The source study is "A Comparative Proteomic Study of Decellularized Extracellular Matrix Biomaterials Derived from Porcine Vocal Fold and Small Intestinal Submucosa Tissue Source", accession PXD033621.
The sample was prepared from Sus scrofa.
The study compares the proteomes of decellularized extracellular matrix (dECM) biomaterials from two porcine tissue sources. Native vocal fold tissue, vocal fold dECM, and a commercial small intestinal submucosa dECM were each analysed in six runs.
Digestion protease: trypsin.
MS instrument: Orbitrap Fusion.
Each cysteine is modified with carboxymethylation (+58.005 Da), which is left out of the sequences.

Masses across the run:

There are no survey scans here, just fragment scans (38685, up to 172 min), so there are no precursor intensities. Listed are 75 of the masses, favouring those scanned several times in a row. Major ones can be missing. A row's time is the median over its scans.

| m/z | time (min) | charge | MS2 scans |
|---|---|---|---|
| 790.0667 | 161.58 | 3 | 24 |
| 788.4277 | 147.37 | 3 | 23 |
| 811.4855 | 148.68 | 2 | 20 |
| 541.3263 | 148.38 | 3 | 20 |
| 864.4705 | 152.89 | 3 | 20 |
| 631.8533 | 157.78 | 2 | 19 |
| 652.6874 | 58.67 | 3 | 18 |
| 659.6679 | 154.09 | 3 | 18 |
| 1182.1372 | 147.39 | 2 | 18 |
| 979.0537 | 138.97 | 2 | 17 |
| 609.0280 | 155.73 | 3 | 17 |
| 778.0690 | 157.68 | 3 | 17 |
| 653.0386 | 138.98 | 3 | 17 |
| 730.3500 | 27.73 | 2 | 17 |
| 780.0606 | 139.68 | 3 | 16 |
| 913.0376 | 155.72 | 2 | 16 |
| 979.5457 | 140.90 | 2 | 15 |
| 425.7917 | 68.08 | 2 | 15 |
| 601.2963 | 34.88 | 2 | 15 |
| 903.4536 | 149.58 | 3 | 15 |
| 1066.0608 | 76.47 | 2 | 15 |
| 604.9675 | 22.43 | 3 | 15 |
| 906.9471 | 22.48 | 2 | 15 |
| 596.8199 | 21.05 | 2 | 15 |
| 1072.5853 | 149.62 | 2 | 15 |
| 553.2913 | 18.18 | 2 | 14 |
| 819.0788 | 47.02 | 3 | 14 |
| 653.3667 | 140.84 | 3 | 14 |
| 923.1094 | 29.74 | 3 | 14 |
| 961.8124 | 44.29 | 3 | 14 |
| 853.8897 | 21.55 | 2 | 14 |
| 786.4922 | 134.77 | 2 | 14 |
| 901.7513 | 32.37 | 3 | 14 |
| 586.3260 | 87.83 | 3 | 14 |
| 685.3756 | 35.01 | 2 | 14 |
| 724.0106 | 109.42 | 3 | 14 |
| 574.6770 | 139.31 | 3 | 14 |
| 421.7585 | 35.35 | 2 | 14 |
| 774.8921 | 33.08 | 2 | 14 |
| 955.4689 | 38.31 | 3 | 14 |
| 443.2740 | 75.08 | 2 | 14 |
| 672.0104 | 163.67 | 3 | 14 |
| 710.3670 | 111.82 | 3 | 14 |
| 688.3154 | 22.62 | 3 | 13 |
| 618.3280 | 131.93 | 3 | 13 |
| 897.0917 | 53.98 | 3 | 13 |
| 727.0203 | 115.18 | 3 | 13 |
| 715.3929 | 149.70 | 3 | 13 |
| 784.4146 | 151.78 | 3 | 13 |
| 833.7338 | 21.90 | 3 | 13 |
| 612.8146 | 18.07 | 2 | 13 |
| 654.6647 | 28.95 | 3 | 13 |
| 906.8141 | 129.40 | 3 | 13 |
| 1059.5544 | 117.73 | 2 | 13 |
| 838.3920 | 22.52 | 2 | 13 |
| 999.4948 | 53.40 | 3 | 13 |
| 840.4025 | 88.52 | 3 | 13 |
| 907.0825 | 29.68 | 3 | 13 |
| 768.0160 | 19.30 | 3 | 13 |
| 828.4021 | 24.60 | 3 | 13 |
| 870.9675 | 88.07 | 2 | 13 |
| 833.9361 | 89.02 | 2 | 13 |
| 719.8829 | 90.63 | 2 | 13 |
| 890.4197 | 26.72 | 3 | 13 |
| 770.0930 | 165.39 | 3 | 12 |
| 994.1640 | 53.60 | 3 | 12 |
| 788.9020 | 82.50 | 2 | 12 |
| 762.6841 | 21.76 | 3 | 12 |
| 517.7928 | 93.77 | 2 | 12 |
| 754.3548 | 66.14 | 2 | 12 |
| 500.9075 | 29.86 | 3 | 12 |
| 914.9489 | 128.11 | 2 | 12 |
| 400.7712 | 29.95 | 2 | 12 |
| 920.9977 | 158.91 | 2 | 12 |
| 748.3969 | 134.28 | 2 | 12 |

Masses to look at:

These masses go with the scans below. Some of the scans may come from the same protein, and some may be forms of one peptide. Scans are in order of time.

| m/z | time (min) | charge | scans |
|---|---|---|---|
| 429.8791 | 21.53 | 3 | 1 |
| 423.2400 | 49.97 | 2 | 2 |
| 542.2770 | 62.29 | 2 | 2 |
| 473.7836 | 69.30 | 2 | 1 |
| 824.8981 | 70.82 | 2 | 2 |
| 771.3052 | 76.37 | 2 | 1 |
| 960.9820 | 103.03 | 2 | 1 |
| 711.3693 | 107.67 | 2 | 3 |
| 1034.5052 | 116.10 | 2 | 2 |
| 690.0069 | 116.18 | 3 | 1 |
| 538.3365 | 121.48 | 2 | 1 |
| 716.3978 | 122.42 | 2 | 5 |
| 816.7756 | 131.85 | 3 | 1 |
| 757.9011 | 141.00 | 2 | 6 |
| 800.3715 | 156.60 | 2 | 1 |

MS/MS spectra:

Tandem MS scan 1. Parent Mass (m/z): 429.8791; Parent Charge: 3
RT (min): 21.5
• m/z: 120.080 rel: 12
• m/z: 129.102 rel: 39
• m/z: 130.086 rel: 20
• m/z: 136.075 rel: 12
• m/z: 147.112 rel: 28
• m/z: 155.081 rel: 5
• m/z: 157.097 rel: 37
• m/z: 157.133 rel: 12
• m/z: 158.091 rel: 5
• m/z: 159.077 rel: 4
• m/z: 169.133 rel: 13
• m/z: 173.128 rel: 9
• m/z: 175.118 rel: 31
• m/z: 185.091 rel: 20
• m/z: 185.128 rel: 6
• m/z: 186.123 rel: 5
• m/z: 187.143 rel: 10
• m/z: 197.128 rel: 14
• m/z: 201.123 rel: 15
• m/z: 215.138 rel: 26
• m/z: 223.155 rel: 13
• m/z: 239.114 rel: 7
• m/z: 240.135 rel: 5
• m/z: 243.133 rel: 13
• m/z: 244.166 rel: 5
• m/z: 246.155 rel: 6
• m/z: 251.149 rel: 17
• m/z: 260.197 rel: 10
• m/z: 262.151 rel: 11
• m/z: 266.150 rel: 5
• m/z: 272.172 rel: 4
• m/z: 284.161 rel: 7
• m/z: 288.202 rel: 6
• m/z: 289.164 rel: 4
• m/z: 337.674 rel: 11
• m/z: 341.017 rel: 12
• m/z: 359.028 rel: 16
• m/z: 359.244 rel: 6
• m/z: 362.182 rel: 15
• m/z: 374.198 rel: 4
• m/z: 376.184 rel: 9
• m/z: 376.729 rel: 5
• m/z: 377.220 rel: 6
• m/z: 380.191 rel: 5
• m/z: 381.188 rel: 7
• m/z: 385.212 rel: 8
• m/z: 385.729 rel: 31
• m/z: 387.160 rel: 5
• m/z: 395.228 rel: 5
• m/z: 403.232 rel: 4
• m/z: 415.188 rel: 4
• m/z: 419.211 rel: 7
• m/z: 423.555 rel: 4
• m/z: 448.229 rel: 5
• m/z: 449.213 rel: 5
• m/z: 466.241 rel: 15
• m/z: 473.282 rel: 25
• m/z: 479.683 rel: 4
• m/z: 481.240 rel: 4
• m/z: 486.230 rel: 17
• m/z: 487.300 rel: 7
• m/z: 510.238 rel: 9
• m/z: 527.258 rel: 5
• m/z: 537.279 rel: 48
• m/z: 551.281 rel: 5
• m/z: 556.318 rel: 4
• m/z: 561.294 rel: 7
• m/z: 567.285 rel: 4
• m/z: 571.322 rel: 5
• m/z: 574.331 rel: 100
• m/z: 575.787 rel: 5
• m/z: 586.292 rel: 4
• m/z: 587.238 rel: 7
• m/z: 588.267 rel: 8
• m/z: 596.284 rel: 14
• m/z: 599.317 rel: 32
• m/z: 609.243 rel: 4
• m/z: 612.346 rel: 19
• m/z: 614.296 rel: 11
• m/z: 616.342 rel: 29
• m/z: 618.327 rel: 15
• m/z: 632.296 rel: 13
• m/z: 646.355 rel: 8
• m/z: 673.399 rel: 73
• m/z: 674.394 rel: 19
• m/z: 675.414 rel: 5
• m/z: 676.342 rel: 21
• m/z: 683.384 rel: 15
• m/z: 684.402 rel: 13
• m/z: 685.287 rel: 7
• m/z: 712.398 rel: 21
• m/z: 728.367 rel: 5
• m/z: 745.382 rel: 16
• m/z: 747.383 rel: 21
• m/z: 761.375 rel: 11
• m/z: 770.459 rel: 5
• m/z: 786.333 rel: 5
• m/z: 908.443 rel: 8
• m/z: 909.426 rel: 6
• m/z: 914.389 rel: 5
Rank 1: HLEFSHAQYR
Reliability: near certain
Ions assigned:
m/z 537.279: y4
m/z 175.118: y1
m/z 251.149: b2
m/z 362.182: b3-H2O
m/z 466.241: y3
m/z 596.284: b5-H2O
m/z 223.155: a2
m/z 136.075: imm. Y
m/z 120.080: imm. F
m/z 614.296: b5
m/z 761.375: y6
m/z 337.674: y5 2+
m/z 510.238: y8-H2O 2+
m/z 376.184: b6 2+
m/z 908.443: y7
m/z 381.188: y6 2+
m/z 527.258: b4
m/z 575.787: y9 2+
m/z 448.229: y3-H2O
m/z 380.191: b3
m/z 158.091: y1-NH3
m/z 449.213: y3-NH3

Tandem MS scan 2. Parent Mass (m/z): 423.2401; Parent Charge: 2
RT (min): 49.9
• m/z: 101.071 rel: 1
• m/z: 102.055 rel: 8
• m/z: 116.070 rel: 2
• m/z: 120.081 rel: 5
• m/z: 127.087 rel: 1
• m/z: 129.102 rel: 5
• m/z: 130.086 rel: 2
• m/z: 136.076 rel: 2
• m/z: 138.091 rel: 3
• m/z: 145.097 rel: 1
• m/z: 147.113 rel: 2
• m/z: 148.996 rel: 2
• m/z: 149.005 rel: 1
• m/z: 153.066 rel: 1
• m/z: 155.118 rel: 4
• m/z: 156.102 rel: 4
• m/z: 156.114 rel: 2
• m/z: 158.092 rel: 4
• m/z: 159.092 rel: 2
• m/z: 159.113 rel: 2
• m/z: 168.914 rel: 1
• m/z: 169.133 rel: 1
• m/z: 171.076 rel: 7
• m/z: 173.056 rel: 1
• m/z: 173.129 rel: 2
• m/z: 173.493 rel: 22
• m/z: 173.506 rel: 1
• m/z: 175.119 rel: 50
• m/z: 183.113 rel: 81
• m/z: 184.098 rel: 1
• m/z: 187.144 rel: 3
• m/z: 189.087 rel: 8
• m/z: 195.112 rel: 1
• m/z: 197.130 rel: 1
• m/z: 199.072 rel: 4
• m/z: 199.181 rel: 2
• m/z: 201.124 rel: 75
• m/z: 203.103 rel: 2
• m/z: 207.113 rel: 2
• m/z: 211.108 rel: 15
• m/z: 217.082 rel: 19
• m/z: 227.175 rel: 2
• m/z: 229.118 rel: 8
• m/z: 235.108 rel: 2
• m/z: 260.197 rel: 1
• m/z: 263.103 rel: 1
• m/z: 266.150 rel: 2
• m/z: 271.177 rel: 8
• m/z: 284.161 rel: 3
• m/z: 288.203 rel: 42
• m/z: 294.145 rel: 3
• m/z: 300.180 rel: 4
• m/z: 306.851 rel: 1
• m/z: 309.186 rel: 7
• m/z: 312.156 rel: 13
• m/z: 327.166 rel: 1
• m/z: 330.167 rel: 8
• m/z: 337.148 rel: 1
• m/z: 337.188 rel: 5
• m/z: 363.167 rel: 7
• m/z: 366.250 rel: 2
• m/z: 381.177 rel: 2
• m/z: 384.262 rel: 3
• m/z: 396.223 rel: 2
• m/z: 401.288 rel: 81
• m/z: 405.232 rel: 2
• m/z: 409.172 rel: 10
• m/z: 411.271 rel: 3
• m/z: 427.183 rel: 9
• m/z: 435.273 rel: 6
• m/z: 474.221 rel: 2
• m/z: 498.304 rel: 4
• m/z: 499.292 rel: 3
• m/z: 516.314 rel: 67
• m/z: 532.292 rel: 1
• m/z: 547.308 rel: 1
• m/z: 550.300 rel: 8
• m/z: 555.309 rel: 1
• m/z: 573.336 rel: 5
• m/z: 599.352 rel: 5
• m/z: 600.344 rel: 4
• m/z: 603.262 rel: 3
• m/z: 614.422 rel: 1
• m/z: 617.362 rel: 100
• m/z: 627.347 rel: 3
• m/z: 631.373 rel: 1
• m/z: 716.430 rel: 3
Rank 1: EVTDLLR
Reliability: near certain
Ions assigned:
m/z 617.362: y5
m/z 401.288: y3
m/z 201.124: a2
m/z 516.314: y4
m/z 175.119: y1
m/z 288.203: y2
m/z 217.082: int. TD
m/z 211.108: b2-H2O
m/z 312.156: b3-H2O
m/z 427.183: b4-H2O
m/z 189.087: int. TD-CO
m/z 271.177: y2-NH3
m/z 102.055: a1
m/z 330.167: b3
m/z 229.118: b2
m/z 309.186: y5 2+
m/z 599.352: y5-H2O
m/z 498.304: y4-H2O
m/z 300.180: y5-H2O 2+
m/z 199.072: int. TD-H2O
m/z 158.092: y1-NH3
m/z 384.262: y3-NH3
m/z 716.430: y6
m/z 499.292: y4-NH3
m/z 199.181: int. LL-CO
m/z 227.175: int. LL

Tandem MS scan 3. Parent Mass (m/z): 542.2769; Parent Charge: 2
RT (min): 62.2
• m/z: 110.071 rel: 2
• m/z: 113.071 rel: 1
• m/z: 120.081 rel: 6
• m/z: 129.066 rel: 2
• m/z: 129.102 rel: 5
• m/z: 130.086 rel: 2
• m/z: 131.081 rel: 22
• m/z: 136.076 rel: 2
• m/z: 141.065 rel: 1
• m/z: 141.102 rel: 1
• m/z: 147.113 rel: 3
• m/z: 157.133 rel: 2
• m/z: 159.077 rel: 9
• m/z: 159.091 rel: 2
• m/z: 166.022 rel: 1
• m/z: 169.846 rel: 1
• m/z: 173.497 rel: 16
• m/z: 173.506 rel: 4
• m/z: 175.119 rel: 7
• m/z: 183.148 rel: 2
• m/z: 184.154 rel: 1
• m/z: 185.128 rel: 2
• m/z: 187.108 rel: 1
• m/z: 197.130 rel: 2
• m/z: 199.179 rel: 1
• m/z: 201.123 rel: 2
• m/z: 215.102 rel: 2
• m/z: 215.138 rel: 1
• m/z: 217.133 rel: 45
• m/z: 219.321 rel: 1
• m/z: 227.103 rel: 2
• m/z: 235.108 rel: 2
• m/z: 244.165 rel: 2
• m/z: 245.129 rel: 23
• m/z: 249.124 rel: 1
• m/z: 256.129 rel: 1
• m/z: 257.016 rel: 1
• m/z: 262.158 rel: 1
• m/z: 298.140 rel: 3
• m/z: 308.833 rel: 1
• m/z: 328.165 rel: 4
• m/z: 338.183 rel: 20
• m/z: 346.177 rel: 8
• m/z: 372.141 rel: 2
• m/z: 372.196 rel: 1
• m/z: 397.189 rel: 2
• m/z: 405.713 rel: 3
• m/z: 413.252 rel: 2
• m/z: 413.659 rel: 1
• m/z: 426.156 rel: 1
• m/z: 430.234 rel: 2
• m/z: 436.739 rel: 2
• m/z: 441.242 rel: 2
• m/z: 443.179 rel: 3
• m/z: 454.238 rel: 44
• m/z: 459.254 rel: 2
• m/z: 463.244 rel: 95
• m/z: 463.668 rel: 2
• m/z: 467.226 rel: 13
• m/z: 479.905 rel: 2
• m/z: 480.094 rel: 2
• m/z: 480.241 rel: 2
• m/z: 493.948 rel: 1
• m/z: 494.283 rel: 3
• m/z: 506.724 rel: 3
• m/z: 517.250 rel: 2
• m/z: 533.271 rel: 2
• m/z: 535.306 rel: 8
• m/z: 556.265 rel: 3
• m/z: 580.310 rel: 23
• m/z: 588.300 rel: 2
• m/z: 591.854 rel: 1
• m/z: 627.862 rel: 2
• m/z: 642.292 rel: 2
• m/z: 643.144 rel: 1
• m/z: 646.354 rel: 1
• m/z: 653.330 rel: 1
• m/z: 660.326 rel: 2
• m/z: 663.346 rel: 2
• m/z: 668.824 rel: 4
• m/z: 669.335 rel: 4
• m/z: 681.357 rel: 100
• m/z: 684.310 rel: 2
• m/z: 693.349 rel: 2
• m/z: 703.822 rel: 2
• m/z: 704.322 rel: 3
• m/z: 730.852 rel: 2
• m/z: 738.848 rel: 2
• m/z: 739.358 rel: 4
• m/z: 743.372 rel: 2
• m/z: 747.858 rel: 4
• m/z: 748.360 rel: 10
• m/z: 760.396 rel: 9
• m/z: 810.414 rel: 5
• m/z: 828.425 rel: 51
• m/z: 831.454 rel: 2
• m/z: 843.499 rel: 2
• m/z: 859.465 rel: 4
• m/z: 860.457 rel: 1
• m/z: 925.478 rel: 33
Rank 1: SAPFTLEYR
Reliability: near certain
Ions assigned:
m/z 681.357: y5
m/z 463.244: y7 2+
m/z 828.425: y6
m/z 217.133: int. PF-CO
m/z 454.238: y7-H2O 2+
m/z 925.478: y7
m/z 580.310: y4
m/z 245.129: int. PF
m/z 131.081: a2
m/z 338.183: y2
m/z 467.226: y3
m/z 159.077: b2
m/z 346.177: int. PFT
m/z 175.119: y1
m/z 120.081: imm. F
m/z 810.414: y6-H2O
m/z 328.165: int. PFT-H2O
m/z 405.713: y6-H2O 2+
m/z 588.300: int. PFTLE
m/z 663.346: y5-H2O
m/z 533.271: p-H2O 2+
m/z 136.076: imm. Y
m/z 197.130: int. TL-H2O
m/z 215.138: int. TL
m/z 249.124: int. FT
m/z 256.129: b3
m/z 141.065: b2-H2O

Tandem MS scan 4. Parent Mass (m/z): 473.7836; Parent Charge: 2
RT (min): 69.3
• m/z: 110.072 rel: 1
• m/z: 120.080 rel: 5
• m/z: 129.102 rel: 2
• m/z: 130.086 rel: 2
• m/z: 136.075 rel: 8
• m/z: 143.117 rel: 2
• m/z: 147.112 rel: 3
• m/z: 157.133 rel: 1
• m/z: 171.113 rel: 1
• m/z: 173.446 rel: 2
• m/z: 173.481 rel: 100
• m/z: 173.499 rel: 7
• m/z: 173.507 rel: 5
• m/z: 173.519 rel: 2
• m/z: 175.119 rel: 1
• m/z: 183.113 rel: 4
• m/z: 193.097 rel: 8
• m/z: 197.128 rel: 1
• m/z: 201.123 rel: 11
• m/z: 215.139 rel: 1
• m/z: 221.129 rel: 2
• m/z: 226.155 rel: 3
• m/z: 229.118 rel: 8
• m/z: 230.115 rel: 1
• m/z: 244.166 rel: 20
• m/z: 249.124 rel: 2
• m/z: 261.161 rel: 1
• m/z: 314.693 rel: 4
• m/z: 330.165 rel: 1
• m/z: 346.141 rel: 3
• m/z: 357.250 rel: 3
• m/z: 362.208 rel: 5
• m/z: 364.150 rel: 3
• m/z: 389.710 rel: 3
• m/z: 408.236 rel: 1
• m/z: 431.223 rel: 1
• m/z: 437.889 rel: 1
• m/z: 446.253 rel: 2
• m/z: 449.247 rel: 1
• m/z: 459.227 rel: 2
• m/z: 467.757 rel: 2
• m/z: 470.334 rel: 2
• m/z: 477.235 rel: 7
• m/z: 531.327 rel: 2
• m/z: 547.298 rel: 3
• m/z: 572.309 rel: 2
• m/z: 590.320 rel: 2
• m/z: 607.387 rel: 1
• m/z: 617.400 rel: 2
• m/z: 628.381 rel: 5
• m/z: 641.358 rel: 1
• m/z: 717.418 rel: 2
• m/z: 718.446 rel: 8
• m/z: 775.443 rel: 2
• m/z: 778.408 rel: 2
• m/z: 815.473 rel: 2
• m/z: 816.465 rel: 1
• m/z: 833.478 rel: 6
Rank 1: IDTFIIPK
Reliability: near certain
Ions assigned:
m/z 244.166: y2
m/z 201.123: a2
m/z 718.446: y6
m/z 229.118: b2
m/z 477.235: b4
m/z 833.478: y7
m/z 120.080: imm. F
m/z 362.208: int. TFI
m/z 357.250: y3
m/z 147.112: y1
m/z 346.141: int. DTF-H2O
m/z 364.150: int. DTF
m/z 226.155: y2-H2O
m/z 470.334: y4
m/z 459.227: b4-H2O
m/z 617.400: y5
m/z 815.473: y7-H2O
m/z 590.320: b5
m/z 129.102: y1-H2O
m/z 130.086: y1-NH3
m/z 572.309: b5-H2O
m/z 330.165: b3
m/z 408.236: y7-H2O 2+

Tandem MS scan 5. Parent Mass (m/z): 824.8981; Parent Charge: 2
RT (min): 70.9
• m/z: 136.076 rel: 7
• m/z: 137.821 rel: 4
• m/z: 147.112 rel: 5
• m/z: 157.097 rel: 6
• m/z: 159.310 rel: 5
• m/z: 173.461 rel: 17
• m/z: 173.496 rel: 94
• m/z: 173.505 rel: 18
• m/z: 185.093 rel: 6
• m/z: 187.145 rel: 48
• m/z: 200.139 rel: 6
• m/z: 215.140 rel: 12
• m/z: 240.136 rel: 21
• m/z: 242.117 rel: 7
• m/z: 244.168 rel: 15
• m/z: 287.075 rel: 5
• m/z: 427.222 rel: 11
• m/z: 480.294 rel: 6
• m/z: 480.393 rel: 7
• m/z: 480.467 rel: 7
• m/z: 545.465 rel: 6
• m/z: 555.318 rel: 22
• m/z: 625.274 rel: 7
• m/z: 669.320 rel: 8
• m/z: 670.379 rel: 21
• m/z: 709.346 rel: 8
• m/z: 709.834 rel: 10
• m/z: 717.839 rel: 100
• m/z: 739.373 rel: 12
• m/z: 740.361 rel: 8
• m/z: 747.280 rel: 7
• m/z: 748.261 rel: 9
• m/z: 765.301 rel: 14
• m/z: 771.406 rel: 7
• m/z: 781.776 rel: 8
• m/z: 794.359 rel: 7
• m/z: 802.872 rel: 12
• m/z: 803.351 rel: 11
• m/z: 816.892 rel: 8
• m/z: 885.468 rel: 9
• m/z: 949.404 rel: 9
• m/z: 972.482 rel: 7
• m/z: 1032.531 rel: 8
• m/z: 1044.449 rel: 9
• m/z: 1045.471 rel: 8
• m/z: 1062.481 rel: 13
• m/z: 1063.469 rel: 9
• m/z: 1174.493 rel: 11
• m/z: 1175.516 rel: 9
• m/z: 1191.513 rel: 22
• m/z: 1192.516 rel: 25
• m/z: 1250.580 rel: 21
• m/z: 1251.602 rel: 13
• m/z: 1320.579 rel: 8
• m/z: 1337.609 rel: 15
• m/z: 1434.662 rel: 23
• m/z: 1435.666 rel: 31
Rank 1: TLPSGCFNTPSIEKP
Reliability: near certain
Ions assigned:
m/z 717.839: y13 2+
m/z 187.145: a2
m/z 1435.666: y13 isotope
m/z 1434.662: y13
m/z 555.318: y5-H2O
m/z 1250.580: y11
m/z 670.379: y6
m/z 1337.609: y12
m/z 244.168: y2
m/z 215.140: b2
m/z 427.222: int. PSIE
m/z 885.468: y8
m/z 1320.579: y12-NH3
m/z 1032.531: y9
m/z 242.117: int. PSG

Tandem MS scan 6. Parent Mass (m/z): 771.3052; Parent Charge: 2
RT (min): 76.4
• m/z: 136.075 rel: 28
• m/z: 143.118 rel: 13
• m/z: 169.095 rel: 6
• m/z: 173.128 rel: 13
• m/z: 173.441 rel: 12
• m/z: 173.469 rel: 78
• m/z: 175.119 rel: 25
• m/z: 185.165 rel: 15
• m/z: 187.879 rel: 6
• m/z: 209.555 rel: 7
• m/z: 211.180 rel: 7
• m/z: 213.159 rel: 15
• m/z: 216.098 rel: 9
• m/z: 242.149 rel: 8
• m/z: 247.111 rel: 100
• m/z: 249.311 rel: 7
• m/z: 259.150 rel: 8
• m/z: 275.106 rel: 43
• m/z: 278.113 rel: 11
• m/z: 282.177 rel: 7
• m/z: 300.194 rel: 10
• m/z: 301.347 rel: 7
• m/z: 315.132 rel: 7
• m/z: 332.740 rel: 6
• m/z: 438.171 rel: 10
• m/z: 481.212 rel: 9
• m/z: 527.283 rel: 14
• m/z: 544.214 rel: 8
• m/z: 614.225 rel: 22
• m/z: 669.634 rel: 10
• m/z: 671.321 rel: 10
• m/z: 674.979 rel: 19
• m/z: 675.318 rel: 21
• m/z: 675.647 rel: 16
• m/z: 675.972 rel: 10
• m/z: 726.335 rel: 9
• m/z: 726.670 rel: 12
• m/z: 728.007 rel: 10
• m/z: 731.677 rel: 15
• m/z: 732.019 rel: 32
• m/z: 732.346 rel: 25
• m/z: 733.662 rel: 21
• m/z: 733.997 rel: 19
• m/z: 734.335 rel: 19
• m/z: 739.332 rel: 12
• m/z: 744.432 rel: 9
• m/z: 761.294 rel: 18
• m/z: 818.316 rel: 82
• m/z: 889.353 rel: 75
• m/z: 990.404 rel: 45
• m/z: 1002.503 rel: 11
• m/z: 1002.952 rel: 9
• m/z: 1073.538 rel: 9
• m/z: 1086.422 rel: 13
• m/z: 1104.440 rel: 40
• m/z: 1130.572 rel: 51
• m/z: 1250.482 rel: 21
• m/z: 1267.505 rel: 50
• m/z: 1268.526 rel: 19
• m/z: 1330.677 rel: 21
Rank 1: CIYNTAGFYCDR
Reliability: near certain
Ions assigned:
m/z 247.111: a2
m/z 818.316: y6
m/z 889.353: y7
m/z 1267.505: y10
m/z 990.404: y8
m/z 275.106: b2
m/z 1104.440: y9
m/z 136.075: imm. Y
m/z 175.119: y1
m/z 614.225: y4
m/z 1250.482: y10-NH3
m/z 761.294: y5
m/z 278.113: int. YN
m/z 438.171: b3
m/z 216.098: int. NT
m/z 544.214: y9-NH3 2+

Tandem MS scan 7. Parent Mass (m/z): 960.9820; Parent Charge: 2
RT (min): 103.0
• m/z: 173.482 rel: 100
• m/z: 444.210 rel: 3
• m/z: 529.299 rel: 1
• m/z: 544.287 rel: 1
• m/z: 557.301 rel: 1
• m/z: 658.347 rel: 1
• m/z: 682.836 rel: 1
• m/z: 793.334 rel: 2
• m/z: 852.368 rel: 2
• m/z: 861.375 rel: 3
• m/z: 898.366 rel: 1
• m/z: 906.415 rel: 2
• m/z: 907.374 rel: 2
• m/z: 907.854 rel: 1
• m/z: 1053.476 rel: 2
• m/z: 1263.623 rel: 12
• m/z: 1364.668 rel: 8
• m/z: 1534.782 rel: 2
Rank 1: unassigned

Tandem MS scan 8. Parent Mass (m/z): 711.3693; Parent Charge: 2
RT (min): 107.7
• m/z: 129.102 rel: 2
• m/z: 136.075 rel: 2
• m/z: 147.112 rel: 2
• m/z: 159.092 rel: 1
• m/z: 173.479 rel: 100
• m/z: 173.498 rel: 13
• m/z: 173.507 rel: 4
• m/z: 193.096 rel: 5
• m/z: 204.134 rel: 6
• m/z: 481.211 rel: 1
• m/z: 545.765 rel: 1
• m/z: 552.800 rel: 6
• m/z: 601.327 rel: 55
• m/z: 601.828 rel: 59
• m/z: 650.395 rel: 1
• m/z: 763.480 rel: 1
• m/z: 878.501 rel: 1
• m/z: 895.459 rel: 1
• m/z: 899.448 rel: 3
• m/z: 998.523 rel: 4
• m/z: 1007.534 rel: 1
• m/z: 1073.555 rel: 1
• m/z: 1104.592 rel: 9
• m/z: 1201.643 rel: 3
Rank 1: GYPPEDIFSLVGK
Reliability: near certain
Ions assigned:
m/z 601.828: y11 2+ isotope
m/z 601.327: y11 2+
m/z 1104.592: y10
m/z 552.800: y10 2+
m/z 204.134: y2
m/z 193.096: a2
m/z 1201.643: y11
m/z 129.102: y1-H2O
m/z 136.075: imm. Y
m/z 147.112: y1
m/z 763.480: y7
m/z 650.395: y6
m/z 878.501: y8
m/z 1007.534: y9

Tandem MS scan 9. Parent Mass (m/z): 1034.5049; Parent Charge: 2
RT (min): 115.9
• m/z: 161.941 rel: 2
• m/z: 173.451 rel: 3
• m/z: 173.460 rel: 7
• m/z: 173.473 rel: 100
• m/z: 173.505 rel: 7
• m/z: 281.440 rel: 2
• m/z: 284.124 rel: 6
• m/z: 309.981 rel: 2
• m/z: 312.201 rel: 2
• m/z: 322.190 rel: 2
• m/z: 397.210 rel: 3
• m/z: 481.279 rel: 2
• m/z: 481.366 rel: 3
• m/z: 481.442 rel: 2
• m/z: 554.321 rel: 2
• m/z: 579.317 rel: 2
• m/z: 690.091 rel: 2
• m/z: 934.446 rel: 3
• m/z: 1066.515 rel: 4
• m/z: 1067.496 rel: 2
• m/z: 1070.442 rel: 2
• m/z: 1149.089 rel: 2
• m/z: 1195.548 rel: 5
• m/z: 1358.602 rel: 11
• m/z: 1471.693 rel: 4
Rank 1: SLPADILYEDQQCLVFR
Reliability: very likely
Ions assigned:
m/z 1358.602: y10
m/z 1195.548: y9
m/z 1471.693: y11
m/z 1066.515: y8
m/z 934.446: y15 2+
m/z 322.190: y2
m/z 579.317: b6-H2O

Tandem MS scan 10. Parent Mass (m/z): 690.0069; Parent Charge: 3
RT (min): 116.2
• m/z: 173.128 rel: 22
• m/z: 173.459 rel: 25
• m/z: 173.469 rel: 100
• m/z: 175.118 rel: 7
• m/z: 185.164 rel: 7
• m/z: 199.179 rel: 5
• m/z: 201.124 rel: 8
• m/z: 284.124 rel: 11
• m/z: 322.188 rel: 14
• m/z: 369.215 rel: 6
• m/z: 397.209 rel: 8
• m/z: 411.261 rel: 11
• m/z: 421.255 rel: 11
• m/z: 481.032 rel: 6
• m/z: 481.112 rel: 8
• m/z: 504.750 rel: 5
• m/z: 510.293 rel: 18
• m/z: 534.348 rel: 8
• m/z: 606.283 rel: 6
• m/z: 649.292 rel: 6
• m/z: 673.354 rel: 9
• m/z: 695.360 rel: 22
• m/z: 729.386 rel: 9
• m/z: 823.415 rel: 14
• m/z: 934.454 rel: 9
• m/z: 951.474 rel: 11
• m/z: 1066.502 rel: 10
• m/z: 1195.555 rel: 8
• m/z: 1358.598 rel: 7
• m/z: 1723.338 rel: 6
Same neutral mass as scan 9, in a different charge state and at about the same time. Recurring here: scan 9's y2, y8, y9, y10 and y15 2+.
Rank 1: SLPADILYEDQQCLVFR
Reliability: near certain
Ions assigned:
m/z 173.128: a2
m/z 695.360: y5
m/z 510.293: int. PADIL
m/z 823.415: y6
m/z 322.188: y2
m/z 284.124: int. PAD
m/z 951.474: y7
m/z 421.255: y3
m/z 1066.502: y8
m/z 673.354: int. PADILY
m/z 934.454: y15 2+
m/z 201.124: b2
m/z 1195.555: y9
m/z 397.209: int. LPAD
m/z 534.348: y4
m/z 1358.598: y10
m/z 175.118: y1
m/z 369.215: b4

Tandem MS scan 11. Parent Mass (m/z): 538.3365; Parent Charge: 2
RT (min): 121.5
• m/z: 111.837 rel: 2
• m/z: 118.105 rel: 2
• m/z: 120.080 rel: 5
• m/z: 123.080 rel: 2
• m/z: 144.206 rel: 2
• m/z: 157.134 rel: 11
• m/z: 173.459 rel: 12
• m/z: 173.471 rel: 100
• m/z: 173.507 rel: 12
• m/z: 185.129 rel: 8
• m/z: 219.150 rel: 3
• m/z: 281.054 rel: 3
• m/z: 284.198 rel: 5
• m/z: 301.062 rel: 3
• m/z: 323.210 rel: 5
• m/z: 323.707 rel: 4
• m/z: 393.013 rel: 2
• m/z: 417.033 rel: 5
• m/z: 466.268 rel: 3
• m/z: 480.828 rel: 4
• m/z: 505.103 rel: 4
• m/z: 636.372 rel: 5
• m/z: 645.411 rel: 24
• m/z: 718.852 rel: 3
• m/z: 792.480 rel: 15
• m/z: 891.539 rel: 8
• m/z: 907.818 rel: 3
Rank 1: ALVFPFLIR
Reliability: very likely
Ions assigned:
m/z 645.411: y5
m/z 792.480: y6
m/z 157.134: a2
m/z 185.129: b2
m/z 891.539: y7
m/z 284.198: b3
m/z 323.210: y5 2+
m/z 120.080: imm. F

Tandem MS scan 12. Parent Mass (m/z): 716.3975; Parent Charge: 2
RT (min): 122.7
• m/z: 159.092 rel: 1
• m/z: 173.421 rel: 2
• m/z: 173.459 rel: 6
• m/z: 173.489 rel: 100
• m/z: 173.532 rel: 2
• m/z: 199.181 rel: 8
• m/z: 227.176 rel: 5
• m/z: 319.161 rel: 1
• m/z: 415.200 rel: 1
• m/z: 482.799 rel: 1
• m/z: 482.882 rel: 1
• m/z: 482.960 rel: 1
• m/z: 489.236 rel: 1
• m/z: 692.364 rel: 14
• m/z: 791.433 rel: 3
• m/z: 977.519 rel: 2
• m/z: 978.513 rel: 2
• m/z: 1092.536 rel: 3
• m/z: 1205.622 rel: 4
Rank 1: LLLCEEKIREK
Reliability: toss-up
Ions assigned:
m/z 199.181: a2
m/z 227.176: b2
m/z 1205.622: y9
m/z 1092.536: y8

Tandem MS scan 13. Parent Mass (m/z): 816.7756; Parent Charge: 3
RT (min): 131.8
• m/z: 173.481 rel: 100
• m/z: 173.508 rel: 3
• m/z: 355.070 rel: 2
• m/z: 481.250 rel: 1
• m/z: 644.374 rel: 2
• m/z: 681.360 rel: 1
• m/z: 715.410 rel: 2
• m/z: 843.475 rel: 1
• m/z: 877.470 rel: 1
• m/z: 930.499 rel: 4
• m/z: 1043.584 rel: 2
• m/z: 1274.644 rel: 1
Rank 1: VLGNEPAPVNAETLLSQAVEQLR
Reliability: very likely
Ions assigned:
m/z 930.499: y8
m/z 715.410: y6
m/z 1043.584: y9
m/z 644.374: y5
m/z 843.475: y7
m/z 681.360: b7
m/z 1274.644: b13-H2O
m/z 877.470: b9

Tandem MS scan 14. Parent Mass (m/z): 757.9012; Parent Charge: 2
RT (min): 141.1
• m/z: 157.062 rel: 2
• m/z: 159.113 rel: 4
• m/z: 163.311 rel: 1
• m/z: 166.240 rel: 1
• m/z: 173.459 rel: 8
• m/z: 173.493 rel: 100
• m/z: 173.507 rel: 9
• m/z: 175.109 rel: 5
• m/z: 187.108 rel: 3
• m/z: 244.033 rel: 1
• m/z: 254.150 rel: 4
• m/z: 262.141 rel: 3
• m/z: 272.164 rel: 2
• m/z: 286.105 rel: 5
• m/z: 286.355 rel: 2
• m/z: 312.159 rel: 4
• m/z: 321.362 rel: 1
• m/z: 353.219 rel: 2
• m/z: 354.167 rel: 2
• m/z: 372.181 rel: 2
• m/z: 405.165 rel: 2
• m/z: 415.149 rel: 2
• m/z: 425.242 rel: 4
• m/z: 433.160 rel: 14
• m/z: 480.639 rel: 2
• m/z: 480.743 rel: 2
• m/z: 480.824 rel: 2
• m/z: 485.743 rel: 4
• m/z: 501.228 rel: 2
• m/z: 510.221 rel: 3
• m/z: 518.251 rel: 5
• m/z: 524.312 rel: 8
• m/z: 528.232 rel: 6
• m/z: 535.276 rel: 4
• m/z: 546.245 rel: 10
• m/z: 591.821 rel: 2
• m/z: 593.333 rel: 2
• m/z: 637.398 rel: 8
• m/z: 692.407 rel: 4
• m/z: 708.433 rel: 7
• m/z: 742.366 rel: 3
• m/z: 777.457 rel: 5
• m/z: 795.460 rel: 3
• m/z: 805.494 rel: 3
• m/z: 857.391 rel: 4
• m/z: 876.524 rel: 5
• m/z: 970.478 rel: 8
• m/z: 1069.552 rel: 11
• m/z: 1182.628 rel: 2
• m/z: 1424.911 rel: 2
Rank 1: SSEELPVDIVLASVG
Reliability: near certain
Ions assigned:
m/z 433.160: b4
m/z 1069.552: b10
m/z 546.245: b5
m/z 637.398: int. PVDIVL
m/z 524.312: int. PVDIV
m/z 970.478: b9
m/z 528.232: b5-H2O
m/z 518.251: a5
m/z 175.109: y2
m/z 286.105: b3-H2O
m/z 857.391: b8
m/z 254.150: int. LAS-H2O
m/z 312.159: int. PVD
m/z 425.242: int. LPVD
m/z 262.141: y3
m/z 742.366: b7
m/z 354.167: int. EEL-H2O
m/z 372.181: int. EEL
m/z 415.149: b4-H2O
m/z 1182.628: b11
m/z 272.164: int. LAS
m/z 157.062: b2-H2O
m/z 405.165: a4

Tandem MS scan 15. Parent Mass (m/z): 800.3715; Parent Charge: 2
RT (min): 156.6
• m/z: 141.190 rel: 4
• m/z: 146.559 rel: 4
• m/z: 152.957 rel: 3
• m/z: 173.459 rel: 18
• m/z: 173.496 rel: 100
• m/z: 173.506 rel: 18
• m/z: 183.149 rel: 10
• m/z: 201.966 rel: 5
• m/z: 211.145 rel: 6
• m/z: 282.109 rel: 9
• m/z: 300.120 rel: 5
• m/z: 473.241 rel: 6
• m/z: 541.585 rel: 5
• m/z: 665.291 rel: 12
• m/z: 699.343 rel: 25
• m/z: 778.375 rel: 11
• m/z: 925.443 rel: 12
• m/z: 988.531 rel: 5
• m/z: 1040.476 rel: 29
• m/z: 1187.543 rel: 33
Rank 1: DSPLFDFIESCLR
Reliability: near certain
Ions assigned:
m/z 1187.543: y9
m/z 1040.476: y8
m/z 699.343: y11 2+
m/z 665.291: y5
m/z 925.443: y7
m/z 778.375: y6
m/z 183.149: int. PL-CO
m/z 282.109: b3-H2O
m/z 473.241: int. PLFD
m/z 211.145: int. PL
m/z 300.120: b3

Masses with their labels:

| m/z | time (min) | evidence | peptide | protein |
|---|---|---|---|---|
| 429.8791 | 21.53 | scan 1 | HLEFSHAQYR | NANS |
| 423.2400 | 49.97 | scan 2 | EVTDLLR | LAMC1 |
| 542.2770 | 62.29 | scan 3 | SAPFTLEYR | PPA1 |
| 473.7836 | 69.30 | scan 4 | IDTFIIPK | Neurobeachin like 1 (A0A8D1GDY9) |
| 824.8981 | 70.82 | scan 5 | TLPSGCFNTPSIEKP | LAMC1 |
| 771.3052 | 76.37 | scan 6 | CIYNTAGFYCDR | LAMC1 |
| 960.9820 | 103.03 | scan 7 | not assigned | - |
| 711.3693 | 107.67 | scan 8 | GYPPEDIFSLVGK | NANS |
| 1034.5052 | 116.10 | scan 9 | SLPADILYEDQQCLVFR | HINT2 |
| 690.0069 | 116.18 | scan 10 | SLPADILYEDQQCLVFR | HINT2 |
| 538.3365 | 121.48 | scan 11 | ALVFPFLIR | 3-oxo-5alpha-steroid 4-dehydrogenase (NADP(+)) (A0A8D0UIY2) |
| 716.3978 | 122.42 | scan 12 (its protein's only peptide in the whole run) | LLLCEEKIREK (uncertain) | CEP72, if the peptide is right (rests on one peptide) |
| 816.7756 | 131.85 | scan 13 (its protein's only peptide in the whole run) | VLGNEPAPVNAETLLSQAVEQLR | PLEKHO2 (rests on one peptide) |
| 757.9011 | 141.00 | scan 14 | SSEELPVDIVLASVG | Coatomer subunit gamma (A0A8D0RMQ5) |
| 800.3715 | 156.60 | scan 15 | DSPLFDFIESCLR | Coatomer subunit gamma (A0A8D0RMQ5) |

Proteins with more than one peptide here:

- Scans 1 and 8: 2 peptides of N-acetylneuraminate-9-phosphate synthase (NANS, A0A4X1U234). These scans cover residues 87-96 and 321-333 of its 359 residues.
- Scans 2, 5 and 6: 3 peptides of Laminin subunit gamma-1 (LAMC1, A0A8D0REQ7). These scans cover residues 851-862, 1080-1086 and 1594-1608 of its 1608 residues.
- Scans 14 and 15: 2 peptides of Coatomer subunit gamma (A0A8D0RMQ5). These scans cover residues 304-316 and 916-930 of its 930 residues.